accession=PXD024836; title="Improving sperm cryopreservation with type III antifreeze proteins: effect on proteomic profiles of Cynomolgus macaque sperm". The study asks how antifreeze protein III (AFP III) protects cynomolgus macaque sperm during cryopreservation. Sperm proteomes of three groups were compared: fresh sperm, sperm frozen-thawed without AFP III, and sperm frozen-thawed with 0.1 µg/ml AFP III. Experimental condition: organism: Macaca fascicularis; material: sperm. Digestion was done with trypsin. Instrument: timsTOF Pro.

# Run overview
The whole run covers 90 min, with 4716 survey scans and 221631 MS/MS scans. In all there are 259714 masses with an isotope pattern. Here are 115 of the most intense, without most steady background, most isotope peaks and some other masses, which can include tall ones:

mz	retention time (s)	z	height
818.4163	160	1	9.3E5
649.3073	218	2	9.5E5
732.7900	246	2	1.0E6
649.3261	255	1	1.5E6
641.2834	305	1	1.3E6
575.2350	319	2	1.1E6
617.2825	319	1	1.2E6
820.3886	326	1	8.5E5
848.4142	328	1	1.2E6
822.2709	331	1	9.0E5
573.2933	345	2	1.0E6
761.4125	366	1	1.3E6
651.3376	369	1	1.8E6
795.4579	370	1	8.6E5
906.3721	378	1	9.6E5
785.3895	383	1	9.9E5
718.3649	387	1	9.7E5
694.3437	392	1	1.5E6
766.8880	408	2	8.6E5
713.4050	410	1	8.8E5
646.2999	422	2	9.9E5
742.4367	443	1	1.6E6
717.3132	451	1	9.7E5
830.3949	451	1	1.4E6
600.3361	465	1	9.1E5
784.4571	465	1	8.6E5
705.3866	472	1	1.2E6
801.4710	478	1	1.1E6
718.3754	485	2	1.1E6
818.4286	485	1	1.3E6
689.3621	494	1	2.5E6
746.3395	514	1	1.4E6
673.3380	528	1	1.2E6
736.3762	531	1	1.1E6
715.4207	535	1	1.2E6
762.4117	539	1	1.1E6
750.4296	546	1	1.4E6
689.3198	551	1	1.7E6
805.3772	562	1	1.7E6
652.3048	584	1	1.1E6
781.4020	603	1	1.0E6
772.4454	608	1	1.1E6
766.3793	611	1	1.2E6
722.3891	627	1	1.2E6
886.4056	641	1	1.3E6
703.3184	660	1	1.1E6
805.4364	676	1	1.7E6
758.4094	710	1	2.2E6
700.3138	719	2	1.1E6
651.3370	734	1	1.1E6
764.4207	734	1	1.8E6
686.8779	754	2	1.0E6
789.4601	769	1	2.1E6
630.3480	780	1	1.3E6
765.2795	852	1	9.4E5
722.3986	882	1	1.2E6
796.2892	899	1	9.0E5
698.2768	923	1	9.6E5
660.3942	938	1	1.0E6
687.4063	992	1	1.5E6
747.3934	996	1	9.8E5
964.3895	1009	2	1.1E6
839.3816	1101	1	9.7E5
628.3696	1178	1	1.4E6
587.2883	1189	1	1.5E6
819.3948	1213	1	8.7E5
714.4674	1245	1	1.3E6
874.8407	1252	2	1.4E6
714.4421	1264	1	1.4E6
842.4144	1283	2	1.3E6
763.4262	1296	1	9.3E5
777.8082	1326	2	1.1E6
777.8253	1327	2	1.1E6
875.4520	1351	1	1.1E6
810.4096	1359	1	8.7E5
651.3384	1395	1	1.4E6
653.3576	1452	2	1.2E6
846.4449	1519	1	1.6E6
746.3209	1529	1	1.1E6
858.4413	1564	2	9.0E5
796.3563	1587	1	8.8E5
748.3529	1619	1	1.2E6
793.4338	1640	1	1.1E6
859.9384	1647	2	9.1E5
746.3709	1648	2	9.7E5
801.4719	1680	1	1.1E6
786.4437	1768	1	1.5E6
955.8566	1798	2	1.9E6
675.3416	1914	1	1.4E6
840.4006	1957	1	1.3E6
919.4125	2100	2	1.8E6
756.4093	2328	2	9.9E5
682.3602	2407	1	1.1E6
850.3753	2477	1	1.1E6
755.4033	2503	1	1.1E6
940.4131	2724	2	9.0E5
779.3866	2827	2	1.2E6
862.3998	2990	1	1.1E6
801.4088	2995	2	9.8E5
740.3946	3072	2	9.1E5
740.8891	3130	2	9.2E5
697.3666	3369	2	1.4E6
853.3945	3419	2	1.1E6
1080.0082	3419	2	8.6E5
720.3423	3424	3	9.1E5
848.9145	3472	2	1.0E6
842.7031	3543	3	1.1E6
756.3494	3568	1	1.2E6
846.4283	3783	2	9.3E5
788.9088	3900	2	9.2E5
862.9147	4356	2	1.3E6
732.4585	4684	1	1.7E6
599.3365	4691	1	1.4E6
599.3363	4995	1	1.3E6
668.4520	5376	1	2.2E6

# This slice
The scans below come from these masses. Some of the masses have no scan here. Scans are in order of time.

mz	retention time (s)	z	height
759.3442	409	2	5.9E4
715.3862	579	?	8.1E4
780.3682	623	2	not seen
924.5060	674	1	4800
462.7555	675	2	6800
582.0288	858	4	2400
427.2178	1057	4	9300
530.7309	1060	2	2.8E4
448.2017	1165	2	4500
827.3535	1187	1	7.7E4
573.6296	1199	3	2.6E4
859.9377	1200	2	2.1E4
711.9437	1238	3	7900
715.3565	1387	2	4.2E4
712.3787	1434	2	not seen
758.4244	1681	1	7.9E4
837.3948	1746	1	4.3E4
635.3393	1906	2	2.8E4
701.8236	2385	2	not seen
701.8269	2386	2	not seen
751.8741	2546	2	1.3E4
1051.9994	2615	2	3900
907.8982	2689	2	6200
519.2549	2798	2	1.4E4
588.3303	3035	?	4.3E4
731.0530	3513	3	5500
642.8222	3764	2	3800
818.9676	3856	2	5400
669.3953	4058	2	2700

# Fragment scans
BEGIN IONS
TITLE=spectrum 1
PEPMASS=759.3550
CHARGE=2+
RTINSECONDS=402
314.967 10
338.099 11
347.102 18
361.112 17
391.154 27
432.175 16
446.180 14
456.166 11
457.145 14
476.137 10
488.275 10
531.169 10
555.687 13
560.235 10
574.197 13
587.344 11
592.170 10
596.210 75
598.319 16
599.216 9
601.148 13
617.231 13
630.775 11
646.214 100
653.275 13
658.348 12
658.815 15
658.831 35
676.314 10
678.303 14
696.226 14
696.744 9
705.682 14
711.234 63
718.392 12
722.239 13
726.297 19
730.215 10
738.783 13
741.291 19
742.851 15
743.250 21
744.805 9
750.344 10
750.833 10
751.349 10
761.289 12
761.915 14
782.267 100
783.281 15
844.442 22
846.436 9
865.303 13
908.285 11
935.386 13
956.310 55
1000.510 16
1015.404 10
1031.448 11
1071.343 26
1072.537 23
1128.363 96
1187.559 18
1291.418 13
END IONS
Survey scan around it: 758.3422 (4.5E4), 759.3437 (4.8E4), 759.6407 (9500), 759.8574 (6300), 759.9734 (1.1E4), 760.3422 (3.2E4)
Leading candidate: SN(+0.98)KDGGNQEVEIAR 80%
Annotation: 1072.54: y10 | 844.44: y7 | 1187.56: y11 | 446.18: b4 | 587.34: y5 | 560.24: b6 | 750.34: precursor-H2O 2+ | 750.83: precursor-NH3 2+ | 488.28: y4

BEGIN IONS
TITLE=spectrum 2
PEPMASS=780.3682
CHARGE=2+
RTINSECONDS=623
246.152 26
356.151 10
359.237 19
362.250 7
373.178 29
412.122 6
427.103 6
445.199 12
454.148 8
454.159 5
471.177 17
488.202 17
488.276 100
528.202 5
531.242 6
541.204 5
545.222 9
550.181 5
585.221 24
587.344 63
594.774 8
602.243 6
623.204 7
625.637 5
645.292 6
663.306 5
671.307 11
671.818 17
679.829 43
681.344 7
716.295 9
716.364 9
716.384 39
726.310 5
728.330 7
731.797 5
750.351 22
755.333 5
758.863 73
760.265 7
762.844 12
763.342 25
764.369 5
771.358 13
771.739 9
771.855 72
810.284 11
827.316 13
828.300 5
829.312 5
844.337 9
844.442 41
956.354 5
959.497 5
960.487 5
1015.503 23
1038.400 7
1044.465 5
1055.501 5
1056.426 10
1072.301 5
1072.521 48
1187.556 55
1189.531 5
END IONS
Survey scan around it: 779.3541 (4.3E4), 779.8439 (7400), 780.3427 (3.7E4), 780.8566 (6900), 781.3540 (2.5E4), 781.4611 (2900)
Leading candidate: SNK(+43.01)DGGNQEVEIAR 90%
Annotation: 488.28: y4 | 771.86: precursor-NH3 2+ | 587.34: y5 | 1187.56: y11 | 1072.52: y10 | 679.83: y12 2+ | 844.44: y7 | 716.38: y6 | 373.18: b3 | 246.15: y2 | 585.22: b6-NH3 | 1015.50: y9 | 359.24: y3 | 471.18: b4-NH3 | 488.20: b4 | 771.36: precursor-H2O 2+ | 827.32: b8-NH3 | 671.31: y12-NH3 2+ | 356.15: b3-NH3 | 716.30: b7 | 545.22: b5 | 844.34: b8 | 728.33: y13-NH3 2+ | 602.24: b6 | 1055.50: y10-NH3 | 956.35: b9-NH3 | 528.20: b5-NH3

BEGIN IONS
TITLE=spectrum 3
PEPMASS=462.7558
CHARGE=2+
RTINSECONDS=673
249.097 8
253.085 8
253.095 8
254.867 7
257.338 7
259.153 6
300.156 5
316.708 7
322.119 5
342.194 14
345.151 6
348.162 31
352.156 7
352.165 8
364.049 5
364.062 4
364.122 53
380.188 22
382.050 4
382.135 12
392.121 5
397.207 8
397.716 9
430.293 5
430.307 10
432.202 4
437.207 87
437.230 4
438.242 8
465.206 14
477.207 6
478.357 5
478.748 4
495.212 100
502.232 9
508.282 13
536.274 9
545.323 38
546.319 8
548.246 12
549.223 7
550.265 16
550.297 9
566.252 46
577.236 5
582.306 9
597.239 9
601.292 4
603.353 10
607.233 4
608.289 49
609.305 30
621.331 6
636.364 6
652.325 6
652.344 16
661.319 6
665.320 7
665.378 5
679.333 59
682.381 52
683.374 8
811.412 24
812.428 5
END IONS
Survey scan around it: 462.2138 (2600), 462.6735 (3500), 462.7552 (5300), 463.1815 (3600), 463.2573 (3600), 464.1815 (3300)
Leading candidate: LEHDLAVK 95%
Annotation: 495.21: b4 | 437.21: internal HDLA | 679.33: b6 | 682.38: y6 | 545.32: y5 | 380.19: b3 | 397.21: y7-H2O 2+ | 661.32: b6-H2O | 477.21: b4-H2O | 430.29: y4

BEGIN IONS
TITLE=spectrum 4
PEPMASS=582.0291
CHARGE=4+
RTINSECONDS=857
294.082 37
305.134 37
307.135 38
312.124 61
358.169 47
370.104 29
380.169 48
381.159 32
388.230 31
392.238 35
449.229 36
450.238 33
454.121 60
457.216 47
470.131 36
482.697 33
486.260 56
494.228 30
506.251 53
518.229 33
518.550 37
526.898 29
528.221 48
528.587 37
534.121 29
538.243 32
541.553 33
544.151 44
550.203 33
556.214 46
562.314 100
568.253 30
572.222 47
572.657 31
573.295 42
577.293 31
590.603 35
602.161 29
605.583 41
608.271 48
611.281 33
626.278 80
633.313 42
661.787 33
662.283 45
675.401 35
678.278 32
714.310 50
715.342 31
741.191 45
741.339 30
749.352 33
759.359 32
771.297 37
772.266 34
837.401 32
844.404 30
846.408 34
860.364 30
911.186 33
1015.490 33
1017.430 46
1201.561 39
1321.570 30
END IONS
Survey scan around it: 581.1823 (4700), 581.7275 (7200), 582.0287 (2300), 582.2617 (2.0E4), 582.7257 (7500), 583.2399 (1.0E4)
Leading candidate: SSHVTNVSFTHNDSHLISTGGK 60%
Annotation: 562.31: y6 | 626.28: b6 | 312.12: b3 | 608.27: b6-H2O | 633.31: y12 2+ | 305.13: b6-NH3 2+ | 449.23: y5 | 675.40: y7 | 450.24: y9 2+ | 494.23: b5-H2O

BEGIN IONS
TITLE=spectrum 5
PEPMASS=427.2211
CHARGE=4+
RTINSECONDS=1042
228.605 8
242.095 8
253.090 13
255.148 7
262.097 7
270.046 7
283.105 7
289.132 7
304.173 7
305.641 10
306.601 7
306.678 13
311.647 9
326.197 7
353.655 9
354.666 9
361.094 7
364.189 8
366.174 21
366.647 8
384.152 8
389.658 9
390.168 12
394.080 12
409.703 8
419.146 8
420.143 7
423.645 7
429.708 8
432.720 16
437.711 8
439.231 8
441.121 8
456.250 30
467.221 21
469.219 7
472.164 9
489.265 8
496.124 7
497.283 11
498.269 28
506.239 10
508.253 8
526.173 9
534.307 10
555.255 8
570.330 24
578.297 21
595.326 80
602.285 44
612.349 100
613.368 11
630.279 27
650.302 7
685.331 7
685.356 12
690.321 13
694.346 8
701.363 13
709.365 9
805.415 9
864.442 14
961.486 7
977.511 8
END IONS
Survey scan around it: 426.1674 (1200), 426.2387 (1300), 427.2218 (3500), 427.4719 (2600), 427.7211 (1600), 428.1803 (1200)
Leading candidate: unassigned

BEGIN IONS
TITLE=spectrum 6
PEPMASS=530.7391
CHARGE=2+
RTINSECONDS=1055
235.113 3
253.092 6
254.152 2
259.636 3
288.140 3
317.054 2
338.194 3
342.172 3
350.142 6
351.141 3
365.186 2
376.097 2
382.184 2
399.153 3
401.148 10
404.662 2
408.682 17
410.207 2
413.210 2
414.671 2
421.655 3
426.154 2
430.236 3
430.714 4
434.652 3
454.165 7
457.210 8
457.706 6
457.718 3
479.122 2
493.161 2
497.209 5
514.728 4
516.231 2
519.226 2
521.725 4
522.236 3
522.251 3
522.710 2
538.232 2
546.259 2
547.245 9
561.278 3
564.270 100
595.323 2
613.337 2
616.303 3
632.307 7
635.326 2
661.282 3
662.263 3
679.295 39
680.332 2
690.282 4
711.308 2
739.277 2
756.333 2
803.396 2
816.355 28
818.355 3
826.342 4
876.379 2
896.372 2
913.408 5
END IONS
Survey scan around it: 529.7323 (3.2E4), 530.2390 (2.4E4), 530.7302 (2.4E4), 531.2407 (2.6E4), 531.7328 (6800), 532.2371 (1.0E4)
Leading candidate: FPHDPYER 98%
Annotation: 564.27: y4 | 679.30: y5 | 816.36: y6 | 408.68: y6 2+ | 547.25: y4-NH3 | 457.21: y7 2+ | 253.09: internal HD | 350.14: internal PHD | 497.21: b4 | 913.41: y7 | 661.28: y5-H2O | 382.18: b3 | 546.26: y4-H2O | 896.37: y7-NH3

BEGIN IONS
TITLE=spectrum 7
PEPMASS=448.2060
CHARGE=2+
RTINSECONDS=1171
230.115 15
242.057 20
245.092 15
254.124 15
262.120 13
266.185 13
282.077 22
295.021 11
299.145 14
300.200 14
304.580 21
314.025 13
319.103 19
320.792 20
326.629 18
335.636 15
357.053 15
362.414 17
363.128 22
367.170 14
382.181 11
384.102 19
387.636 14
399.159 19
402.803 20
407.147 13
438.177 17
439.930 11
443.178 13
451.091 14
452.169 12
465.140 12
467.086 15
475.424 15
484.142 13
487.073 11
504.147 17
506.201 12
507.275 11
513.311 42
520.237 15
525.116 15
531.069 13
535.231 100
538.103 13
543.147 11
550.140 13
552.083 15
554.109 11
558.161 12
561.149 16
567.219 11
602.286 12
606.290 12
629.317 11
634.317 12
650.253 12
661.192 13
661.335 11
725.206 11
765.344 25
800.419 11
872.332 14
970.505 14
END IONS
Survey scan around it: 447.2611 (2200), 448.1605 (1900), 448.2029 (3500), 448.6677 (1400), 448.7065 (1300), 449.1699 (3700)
Leading candidate: FNVPMC(+57.02)K 90%
Annotation: 535.23: y4 | 438.18: y3 | 245.09: b2-NH3 | 262.12: b2 | 634.32: y5

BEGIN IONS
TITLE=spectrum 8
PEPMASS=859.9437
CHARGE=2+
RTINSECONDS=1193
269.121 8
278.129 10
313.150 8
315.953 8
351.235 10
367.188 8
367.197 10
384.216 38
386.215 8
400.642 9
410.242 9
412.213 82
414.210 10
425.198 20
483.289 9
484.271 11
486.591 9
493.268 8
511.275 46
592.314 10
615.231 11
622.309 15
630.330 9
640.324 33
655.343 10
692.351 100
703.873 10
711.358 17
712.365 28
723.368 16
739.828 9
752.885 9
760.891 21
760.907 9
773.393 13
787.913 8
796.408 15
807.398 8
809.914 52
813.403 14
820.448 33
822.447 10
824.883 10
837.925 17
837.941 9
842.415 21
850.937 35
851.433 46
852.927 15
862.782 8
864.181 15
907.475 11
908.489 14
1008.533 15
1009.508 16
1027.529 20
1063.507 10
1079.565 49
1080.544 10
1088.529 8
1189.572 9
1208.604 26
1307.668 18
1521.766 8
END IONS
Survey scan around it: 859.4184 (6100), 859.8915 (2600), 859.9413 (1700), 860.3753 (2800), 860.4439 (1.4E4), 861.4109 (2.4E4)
Leading candidate: TPNVVEATSKPGLYDK 99%
Annotation: 692.35: y6 | 412.21: b4 | 1079.57: y10 | 851.43: precursor-NH3 2+ | 511.28: b5 | 850.94: precursor-H2O 2+ | 640.32: b6 | 820.45: y7 | 1208.60: y11 | 760.89: y14 2+ | 425.20: y3 | 1027.53: b10 | 1307.67: y12 | 711.36: b7 | 1009.51: b10-H2O | 622.31: b6-H2O | 1008.53: y9 | 907.48: y8 | 703.87: y13 2+ | 483.29: a5 | 493.27: b5-H2O | 313.15: b3

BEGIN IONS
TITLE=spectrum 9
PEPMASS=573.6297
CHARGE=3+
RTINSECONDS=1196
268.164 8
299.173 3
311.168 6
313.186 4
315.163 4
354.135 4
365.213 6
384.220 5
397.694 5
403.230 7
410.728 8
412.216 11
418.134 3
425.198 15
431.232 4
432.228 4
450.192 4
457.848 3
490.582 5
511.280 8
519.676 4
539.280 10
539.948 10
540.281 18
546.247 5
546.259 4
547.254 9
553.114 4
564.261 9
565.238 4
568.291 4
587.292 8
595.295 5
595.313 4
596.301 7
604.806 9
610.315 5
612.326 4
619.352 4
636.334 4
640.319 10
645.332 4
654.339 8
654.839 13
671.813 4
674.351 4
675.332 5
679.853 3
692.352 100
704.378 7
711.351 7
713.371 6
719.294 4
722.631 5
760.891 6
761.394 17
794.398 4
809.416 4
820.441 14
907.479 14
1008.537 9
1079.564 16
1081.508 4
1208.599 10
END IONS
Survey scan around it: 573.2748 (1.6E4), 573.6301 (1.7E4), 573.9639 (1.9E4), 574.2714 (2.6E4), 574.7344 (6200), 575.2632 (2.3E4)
The same neutral mass as scan 8, at another charge and at about the same time. Recurring here: that scan's y3, y6, y7, y8, y9, y10, y11 and y14 2+.
Leading candidate: TPNVVEATSKPGLYDK 99%
Annotation: 692.35: y6 | 540.28: y10 2+ | 1079.56: y10 | 425.20: y3 | 907.48: y8 | 820.44: y7 | 412.22: b4 | 539.95: y15 3+ | 1208.60: y11 | 640.32: b6 | 539.28: internal PNVVE | 1008.54: y9 | 604.81: y11 2+ | 268.16: internal PGL | 654.34: y12 2+ | 410.73: y7 2+ | 511.28: b5 | 711.35: b7 | 596.30: y11-NH3 2+ | 311.17: internal PNV | 760.89: y14 2+ | 675.33: y6-NH3 | 546.25: internal PGLYD | 610.32: internal PNVVEA | 384.22: a4 | 612.33: a6 | 313.19: internal NVV | 674.35: y6-H2O | 794.40: b8-H2O | 595.31: y5 | 809.42: y15 2+ | 645.33: y12-H2O 2+

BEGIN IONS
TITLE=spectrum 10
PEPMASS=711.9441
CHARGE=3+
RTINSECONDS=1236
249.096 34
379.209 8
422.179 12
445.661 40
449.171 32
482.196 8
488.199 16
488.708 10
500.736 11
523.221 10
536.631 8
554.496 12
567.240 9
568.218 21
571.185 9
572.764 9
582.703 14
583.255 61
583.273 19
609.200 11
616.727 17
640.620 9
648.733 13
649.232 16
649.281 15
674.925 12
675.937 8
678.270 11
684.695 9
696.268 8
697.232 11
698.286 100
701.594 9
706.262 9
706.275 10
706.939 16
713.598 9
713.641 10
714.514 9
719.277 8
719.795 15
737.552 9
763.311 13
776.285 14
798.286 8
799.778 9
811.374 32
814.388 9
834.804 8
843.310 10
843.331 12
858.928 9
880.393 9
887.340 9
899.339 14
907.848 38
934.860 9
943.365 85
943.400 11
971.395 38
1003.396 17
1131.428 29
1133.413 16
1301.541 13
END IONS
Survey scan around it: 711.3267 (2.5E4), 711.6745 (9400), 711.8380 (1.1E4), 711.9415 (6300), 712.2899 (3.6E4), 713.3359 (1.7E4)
Leading candidate: (-18.01)-EHAEC(+57.02)SHGLC(+57.02)C(+57.02)LDC(+57.02)TFR 65%
Annotation: 698.29: y5 | 943.37: y15 2+ | 583.26: y4 | 445.66: b8 2+ | 907.85: y14 2+ | 971.40: y7 | 249.10: b2 | 811.37: y6 | 449.17: b4 | 1131.43: y8 | 1003.40: b9 | 719.80: y11 2+ | 899.34: y14-NH3 2+ | 776.29: b13 2+ | 763.31: y12 2+ | 1301.54: y10 | 843.33: y13 2+ | 609.20: b5 | 706.28: precursor-NH3 3+ | 934.86: y15-NH3 2+ | 834.80: y13-NH3 2+

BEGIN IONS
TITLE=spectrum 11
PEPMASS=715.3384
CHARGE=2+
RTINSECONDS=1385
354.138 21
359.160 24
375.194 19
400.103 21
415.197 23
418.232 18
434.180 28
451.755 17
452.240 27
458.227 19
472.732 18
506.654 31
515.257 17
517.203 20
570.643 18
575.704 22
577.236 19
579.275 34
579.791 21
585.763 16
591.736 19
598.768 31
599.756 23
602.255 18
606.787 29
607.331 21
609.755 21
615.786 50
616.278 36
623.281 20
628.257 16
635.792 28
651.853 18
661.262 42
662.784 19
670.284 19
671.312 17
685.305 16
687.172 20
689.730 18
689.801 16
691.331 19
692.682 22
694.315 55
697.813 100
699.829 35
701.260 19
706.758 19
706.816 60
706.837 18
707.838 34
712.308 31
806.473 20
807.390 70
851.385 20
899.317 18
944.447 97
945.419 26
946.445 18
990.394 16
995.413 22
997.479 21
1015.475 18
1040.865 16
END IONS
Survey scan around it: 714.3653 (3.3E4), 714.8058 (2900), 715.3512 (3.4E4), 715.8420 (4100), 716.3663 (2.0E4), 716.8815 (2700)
Leading candidate: AQNTAHLDQFER 99%
Annotation: 944.45: y7 | 807.39: y6 | 694.32: y5 | 615.79: y10 2+ | 579.28: y4 | 606.79: y10-H2O 2+ | 415.20: b4 | 997.48: y8-H2O | 851.39: b8 | 623.28: b6 | 706.84: precursor-NH3 2+ | 1015.48: y8 | 472.73: y7 2+ | 671.31: y11-NH3 2+

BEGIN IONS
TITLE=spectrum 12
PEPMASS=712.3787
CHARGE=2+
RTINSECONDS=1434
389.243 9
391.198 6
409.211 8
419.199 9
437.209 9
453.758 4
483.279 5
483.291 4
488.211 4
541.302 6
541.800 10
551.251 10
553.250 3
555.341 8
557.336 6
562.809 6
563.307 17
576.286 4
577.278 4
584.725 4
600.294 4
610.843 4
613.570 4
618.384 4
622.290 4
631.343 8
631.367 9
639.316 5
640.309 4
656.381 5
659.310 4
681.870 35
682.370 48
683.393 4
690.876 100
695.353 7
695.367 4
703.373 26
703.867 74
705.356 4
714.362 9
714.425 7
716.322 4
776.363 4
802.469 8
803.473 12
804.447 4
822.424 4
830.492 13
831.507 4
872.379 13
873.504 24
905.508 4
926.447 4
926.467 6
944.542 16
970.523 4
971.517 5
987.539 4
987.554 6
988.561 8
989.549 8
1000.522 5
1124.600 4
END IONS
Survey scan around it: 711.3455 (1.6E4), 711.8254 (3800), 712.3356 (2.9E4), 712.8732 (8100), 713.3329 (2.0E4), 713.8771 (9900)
Leading candidate: EGLHNAK(+43.01)EILTR 40%
Annotation: 703.87: precursor-NH3 2+ | 703.37: precursor-H2O 2+ | 873.50: y7 | 551.25: b5 | 437.21: b4 | 389.24: y3 | 631.37: y5 | 419.20: b4-H2O | 802.47: y6 | 409.21: a4 | 562.81: y9 2+ | 987.55: y8 | 610.84: y10-NH3 2+ | 1124.60: y9 | 776.36: b7-NH3 | 622.29: b6 | 970.52: y8-NH3

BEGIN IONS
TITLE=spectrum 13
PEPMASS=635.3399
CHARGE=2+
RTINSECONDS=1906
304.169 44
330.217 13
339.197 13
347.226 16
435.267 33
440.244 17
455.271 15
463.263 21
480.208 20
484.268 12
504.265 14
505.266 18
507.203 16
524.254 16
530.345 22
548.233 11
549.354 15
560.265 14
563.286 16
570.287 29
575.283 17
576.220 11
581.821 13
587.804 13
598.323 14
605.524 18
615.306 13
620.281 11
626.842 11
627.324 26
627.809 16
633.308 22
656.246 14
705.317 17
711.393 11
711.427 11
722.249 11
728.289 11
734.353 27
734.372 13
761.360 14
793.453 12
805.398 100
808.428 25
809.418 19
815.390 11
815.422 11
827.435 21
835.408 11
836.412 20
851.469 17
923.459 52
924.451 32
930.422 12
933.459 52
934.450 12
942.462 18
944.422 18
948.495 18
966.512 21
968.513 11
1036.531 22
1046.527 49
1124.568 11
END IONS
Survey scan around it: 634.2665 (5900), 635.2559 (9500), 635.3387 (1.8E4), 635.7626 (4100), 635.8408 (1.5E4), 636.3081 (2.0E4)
Leading candidate: HALIIYD(-18.01)DLSK 70%; or HALIIYDD(-18.01)LSK 10%
These differ only in where the modification sits.
Annotation (best match): 923.46: b8 | 304.17: b3-H2O | 435.27: b4 | 808.43: b7 | 530.35: b5-H2O | 1036.53: b9 | 948.50: y8 | 347.23: y3 | 835.41: y7 | 711.43: b6

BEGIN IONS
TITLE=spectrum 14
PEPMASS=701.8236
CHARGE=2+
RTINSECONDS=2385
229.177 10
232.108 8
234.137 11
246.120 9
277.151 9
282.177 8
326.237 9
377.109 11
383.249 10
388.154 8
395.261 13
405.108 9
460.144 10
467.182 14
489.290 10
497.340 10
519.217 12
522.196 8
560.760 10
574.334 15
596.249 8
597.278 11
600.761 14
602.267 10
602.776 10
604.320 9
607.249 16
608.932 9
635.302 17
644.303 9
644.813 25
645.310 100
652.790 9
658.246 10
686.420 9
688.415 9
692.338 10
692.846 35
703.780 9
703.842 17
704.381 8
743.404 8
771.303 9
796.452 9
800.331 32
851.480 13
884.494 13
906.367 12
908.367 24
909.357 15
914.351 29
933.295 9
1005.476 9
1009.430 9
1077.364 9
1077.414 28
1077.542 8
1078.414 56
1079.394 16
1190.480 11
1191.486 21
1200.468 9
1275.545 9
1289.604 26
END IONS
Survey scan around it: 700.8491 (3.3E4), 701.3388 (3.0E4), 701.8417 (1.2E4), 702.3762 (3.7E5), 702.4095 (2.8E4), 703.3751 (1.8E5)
Leading candidate: VLLYDC(+57.02)DEFTK 90%
Annotation: 914.35: y7 | 1077.41: y8 | 1190.48: y9 | 326.24: b3

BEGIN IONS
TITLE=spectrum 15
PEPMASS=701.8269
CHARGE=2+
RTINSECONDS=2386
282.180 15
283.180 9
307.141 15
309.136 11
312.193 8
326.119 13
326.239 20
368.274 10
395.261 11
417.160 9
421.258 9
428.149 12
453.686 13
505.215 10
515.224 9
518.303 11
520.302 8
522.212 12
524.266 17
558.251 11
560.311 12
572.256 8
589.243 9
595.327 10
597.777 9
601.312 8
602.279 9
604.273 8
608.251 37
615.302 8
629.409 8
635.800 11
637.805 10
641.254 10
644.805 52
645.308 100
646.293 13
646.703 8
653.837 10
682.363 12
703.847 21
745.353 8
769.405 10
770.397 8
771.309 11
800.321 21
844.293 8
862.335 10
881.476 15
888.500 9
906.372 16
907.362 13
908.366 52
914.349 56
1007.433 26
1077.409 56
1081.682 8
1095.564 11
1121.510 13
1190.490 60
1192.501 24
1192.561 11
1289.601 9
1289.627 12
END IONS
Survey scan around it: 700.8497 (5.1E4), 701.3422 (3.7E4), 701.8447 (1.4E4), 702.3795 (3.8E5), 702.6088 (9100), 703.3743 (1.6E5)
The same precursor as scan 14 and at about the same time. Shared peaks include that scan's b3, y7, y8 and y9.
Leading candidate: VLLYDC(+57.02)DEFTK 90%
Annotation: 1190.49: y9 | 914.35: y7 | 1077.41: y8 | 326.24: b3 | 524.27: y4

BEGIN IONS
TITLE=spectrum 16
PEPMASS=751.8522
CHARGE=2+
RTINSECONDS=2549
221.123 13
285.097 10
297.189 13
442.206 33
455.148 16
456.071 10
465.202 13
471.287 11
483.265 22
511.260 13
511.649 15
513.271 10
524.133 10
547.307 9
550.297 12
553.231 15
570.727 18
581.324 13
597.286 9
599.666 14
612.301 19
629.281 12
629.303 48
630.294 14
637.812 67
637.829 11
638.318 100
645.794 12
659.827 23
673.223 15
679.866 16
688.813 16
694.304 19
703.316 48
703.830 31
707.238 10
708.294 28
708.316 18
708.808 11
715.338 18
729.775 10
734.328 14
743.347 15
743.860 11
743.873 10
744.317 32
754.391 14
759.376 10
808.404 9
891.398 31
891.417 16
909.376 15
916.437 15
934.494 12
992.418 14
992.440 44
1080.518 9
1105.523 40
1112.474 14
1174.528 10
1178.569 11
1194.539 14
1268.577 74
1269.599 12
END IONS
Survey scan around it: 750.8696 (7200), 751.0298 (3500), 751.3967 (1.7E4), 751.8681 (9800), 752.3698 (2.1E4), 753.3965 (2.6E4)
Leading candidate: PHYLTFDGFSYR 99%
Annotation: 1268.58: y10 | 629.30: y5 | 703.32: y11 2+ | 992.44: y8 | 1105.52: y9 | 744.32: y6 | 891.40: y7 | 483.27: a4 | 612.30: b5 | 743.35: precursor-NH3 2+ | 511.26: b4 | 759.38: b6

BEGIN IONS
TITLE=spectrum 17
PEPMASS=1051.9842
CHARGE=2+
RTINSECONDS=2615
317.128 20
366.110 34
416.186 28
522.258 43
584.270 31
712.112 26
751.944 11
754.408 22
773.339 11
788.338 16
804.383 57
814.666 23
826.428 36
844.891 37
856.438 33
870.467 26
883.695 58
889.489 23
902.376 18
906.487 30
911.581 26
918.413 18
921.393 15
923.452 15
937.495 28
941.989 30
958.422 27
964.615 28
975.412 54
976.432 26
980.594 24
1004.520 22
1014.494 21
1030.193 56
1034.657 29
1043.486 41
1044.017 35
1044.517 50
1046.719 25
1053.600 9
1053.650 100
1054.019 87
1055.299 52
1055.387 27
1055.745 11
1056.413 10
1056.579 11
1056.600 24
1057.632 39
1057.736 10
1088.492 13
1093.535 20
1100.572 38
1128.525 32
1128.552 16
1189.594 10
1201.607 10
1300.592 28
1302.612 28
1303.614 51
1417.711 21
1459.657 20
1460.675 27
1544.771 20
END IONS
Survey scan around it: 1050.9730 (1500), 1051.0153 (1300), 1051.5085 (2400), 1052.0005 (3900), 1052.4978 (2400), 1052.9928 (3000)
Leading candidate: GQMVIDEELLGDGHSYSPR 99%
Annotation: 975.41: y9 | 522.26: y4 | 1043.49: precursor-NH3 2+ | 1300.59: b12 | 416.19: b4 | 317.13: b3 | 1459.66: y13 | 902.38: b8 | 918.41: y8 | 1128.55: b10 | 1088.49: y10 | 773.34: b7 | 1201.61: y11

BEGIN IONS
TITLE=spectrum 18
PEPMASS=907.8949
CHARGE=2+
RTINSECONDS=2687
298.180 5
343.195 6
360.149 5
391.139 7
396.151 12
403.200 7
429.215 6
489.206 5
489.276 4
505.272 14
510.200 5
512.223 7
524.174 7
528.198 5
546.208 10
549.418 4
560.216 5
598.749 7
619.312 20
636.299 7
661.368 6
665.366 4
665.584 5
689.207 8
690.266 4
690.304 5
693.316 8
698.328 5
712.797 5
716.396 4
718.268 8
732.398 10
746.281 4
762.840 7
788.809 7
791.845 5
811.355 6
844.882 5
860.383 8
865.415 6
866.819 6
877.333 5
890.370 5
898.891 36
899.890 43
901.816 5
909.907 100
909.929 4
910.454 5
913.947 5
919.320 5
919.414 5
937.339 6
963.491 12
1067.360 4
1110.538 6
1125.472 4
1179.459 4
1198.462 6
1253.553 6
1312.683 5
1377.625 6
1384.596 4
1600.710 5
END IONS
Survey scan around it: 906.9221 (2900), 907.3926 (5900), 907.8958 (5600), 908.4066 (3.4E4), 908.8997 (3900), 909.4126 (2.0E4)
Leading candidate: QSGSADC(+57.02)FTELNIMNK 90%
Annotation: 898.89: precursor-H2O 2+ | 619.31: y5 | 505.27: y4 | 546.21: b6 | 732.40: y6 | 689.21: b7-NH3 | 524.17: internal DC(+57.02)FT | 762.84: y13-H2O 2+ | 937.34: b9-NH3 | 791.85: y14-NH3 2+ | 360.15: b4 | 528.20: b6-H2O | 1179.46: b11-NH3 | 1384.60: y11

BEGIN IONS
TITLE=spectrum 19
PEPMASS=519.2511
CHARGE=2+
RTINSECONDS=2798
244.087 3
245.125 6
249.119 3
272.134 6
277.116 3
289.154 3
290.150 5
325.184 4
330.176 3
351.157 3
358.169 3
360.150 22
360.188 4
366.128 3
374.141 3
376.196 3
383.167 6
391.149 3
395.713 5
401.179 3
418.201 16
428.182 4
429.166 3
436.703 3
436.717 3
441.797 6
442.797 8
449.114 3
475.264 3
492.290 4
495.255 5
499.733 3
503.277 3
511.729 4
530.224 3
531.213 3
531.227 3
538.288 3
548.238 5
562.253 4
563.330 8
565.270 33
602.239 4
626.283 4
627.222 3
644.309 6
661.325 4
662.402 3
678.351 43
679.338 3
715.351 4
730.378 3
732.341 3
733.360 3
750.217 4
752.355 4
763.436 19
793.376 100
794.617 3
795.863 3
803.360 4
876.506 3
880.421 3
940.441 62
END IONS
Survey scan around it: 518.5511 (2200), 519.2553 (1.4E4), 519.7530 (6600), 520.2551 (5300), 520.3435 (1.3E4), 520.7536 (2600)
Leading candidate: PFDLFENR 99%
Annotation: 793.38: y6 | 940.44: y7 | 678.35: y5 | 565.27: y4 | 360.15: b3 | 418.20: y3 | 245.13: b2 | 272.13: y2-NH3 | 548.24: y4-NH3 | 661.33: y5-NH3 | 277.12: internal FE | 401.18: y3-NH3 | 289.15: y2 | 249.12: internal FE-CO

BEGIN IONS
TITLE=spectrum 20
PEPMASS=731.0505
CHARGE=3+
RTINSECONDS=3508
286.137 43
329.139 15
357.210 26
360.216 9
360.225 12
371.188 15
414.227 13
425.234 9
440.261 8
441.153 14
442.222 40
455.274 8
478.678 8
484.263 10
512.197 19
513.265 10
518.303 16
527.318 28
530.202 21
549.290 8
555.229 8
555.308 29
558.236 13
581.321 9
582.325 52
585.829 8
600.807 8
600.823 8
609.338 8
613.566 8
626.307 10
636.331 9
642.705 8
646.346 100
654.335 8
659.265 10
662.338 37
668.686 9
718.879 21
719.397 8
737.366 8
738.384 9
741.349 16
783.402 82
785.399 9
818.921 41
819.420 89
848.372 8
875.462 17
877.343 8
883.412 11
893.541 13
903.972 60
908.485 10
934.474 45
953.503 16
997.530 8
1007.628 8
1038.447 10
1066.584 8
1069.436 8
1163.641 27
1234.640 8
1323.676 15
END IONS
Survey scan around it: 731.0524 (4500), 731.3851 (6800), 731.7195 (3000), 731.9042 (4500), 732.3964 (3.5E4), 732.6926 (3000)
Leading candidate: LGDVGIAELC(+57.02)PGLLHPSSSLR 99%
Annotation: 646.35: y6 | 783.40: y7 | 903.97: y17 2+ | 582.33: y11 2+ | 286.14: b3 | 818.92: y15 2+ | 442.22: b5 | 662.34: y12 2+ | 555.31: b6 | 1163.64: y11 | 718.88: y13 2+ | 875.46: y16 2+ | 953.50: y18 2+ | 518.30: internal PGLLH | 1323.68: y12 | 371.19: internal GIAE | 549.29: y5 | 1066.58: y10

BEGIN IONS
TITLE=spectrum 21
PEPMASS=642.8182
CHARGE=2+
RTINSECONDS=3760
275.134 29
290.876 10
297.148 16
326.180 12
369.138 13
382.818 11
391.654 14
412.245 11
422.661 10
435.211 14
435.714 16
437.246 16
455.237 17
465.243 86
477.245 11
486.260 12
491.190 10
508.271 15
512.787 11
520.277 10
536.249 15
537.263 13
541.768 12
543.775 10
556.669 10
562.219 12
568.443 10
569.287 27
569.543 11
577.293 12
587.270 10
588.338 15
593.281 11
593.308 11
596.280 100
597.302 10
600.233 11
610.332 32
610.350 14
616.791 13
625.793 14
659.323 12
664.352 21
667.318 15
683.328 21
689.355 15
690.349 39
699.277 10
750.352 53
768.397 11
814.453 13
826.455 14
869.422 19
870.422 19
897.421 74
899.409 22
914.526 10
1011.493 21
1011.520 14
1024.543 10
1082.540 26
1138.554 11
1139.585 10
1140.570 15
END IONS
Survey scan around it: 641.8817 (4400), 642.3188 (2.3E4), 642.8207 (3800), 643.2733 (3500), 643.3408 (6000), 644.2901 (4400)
Leading candidate: DVLHMPGFLAGQ 99%
Annotation: 596.28: b5 | 465.24: b4 | 897.42: b8 | 750.35: b7 | 275.13: y3 | 870.42: a8 13C | 869.42: a8 | 437.25: a4 | 689.36: y7 | 1138.55: b11

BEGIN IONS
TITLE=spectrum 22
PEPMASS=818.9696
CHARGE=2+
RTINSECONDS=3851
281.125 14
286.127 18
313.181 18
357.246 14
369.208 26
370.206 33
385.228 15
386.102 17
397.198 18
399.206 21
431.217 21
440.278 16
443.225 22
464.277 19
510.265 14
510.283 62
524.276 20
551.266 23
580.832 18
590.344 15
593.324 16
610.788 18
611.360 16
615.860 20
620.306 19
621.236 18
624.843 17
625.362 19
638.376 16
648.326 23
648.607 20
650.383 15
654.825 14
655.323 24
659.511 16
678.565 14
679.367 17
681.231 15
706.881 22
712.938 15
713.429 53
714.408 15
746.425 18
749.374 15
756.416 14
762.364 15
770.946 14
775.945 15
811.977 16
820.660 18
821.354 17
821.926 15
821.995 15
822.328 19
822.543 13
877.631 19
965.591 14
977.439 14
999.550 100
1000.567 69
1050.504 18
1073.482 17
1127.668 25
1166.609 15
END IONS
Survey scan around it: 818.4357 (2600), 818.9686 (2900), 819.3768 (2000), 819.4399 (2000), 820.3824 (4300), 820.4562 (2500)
Leading candidate: PDAILKPELLSAIEK 25%
Annotation: 510.28: b5 | 1127.67: y10 | 615.86: b12-H2O 2+ | 580.83: b11-NH3 2+ | 638.38: b6 | 712.94: y13 2+

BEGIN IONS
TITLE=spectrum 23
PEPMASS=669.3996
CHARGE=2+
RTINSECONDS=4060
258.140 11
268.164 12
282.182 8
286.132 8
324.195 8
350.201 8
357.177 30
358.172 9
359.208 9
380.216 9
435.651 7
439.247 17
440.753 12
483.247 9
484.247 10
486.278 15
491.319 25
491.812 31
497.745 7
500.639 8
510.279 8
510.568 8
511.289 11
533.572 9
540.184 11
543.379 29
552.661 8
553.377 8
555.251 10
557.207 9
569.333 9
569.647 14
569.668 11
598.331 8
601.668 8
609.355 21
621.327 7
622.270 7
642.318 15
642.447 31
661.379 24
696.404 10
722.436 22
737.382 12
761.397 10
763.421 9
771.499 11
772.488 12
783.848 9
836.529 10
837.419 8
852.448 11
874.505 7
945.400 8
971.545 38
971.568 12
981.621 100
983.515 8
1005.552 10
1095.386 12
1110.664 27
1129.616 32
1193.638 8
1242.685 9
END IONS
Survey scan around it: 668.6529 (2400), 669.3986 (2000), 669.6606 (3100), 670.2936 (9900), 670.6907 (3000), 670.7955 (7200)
Leading candidate: NLEPIEVAVLLK 90%
Annotation: 981.62: y9 | 642.45: y6 | 357.18: b3 | 543.38: y5 | 1110.66: y10 | 491.32: y9 2+ | 609.36: internal PIEVAV | 439.25: internal PIEV | 771.50: y7

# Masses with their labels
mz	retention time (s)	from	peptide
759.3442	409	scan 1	SN(+0.98)KDGGNQEVEIAR (uncertain)
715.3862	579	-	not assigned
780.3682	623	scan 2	SNK(+43.01)DGGNQEVEIAR
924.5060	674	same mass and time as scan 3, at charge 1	LEHDLAVK
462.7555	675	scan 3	LEHDLAVK
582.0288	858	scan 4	SSHVTNVSFTHNDSHLISTGGK (uncertain)
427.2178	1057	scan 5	not assigned
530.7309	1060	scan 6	FPHDPYER
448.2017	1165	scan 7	FNVPMC(+57.02)K
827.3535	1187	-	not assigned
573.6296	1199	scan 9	TPNVVEATSKPGLYDK
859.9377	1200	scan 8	TPNVVEATSKPGLYDK
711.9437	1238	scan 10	(-18.01)-EHAEC(+57.02)SHGLC(+57.02)C(+57.02)LDC(+57.02)TFR (uncertain)
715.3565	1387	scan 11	AQNTAHLDQFER
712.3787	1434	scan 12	EGLHNAK(+43.01)EILTR (only a guess)
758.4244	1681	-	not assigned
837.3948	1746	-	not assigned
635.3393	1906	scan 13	HALIIYD(-18.01)DLSK (uncertain)
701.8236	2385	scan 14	VLLYDC(+57.02)DEFTK
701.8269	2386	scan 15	VLLYDC(+57.02)DEFTK
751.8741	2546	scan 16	PHYLTFDGFSYR
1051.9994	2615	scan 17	GQMVIDEELLGDGHSYSPR
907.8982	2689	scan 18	QSGSADC(+57.02)FTELNIMNK
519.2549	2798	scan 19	PFDLFENR
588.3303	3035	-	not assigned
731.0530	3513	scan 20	LGDVGIAELC(+57.02)PGLLHPSSSLR
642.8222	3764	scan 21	DVLHMPGFLAGQ
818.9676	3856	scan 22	PDAILKPELLSAIEK (only a guess)
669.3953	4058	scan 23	NLEPIEVAVLLK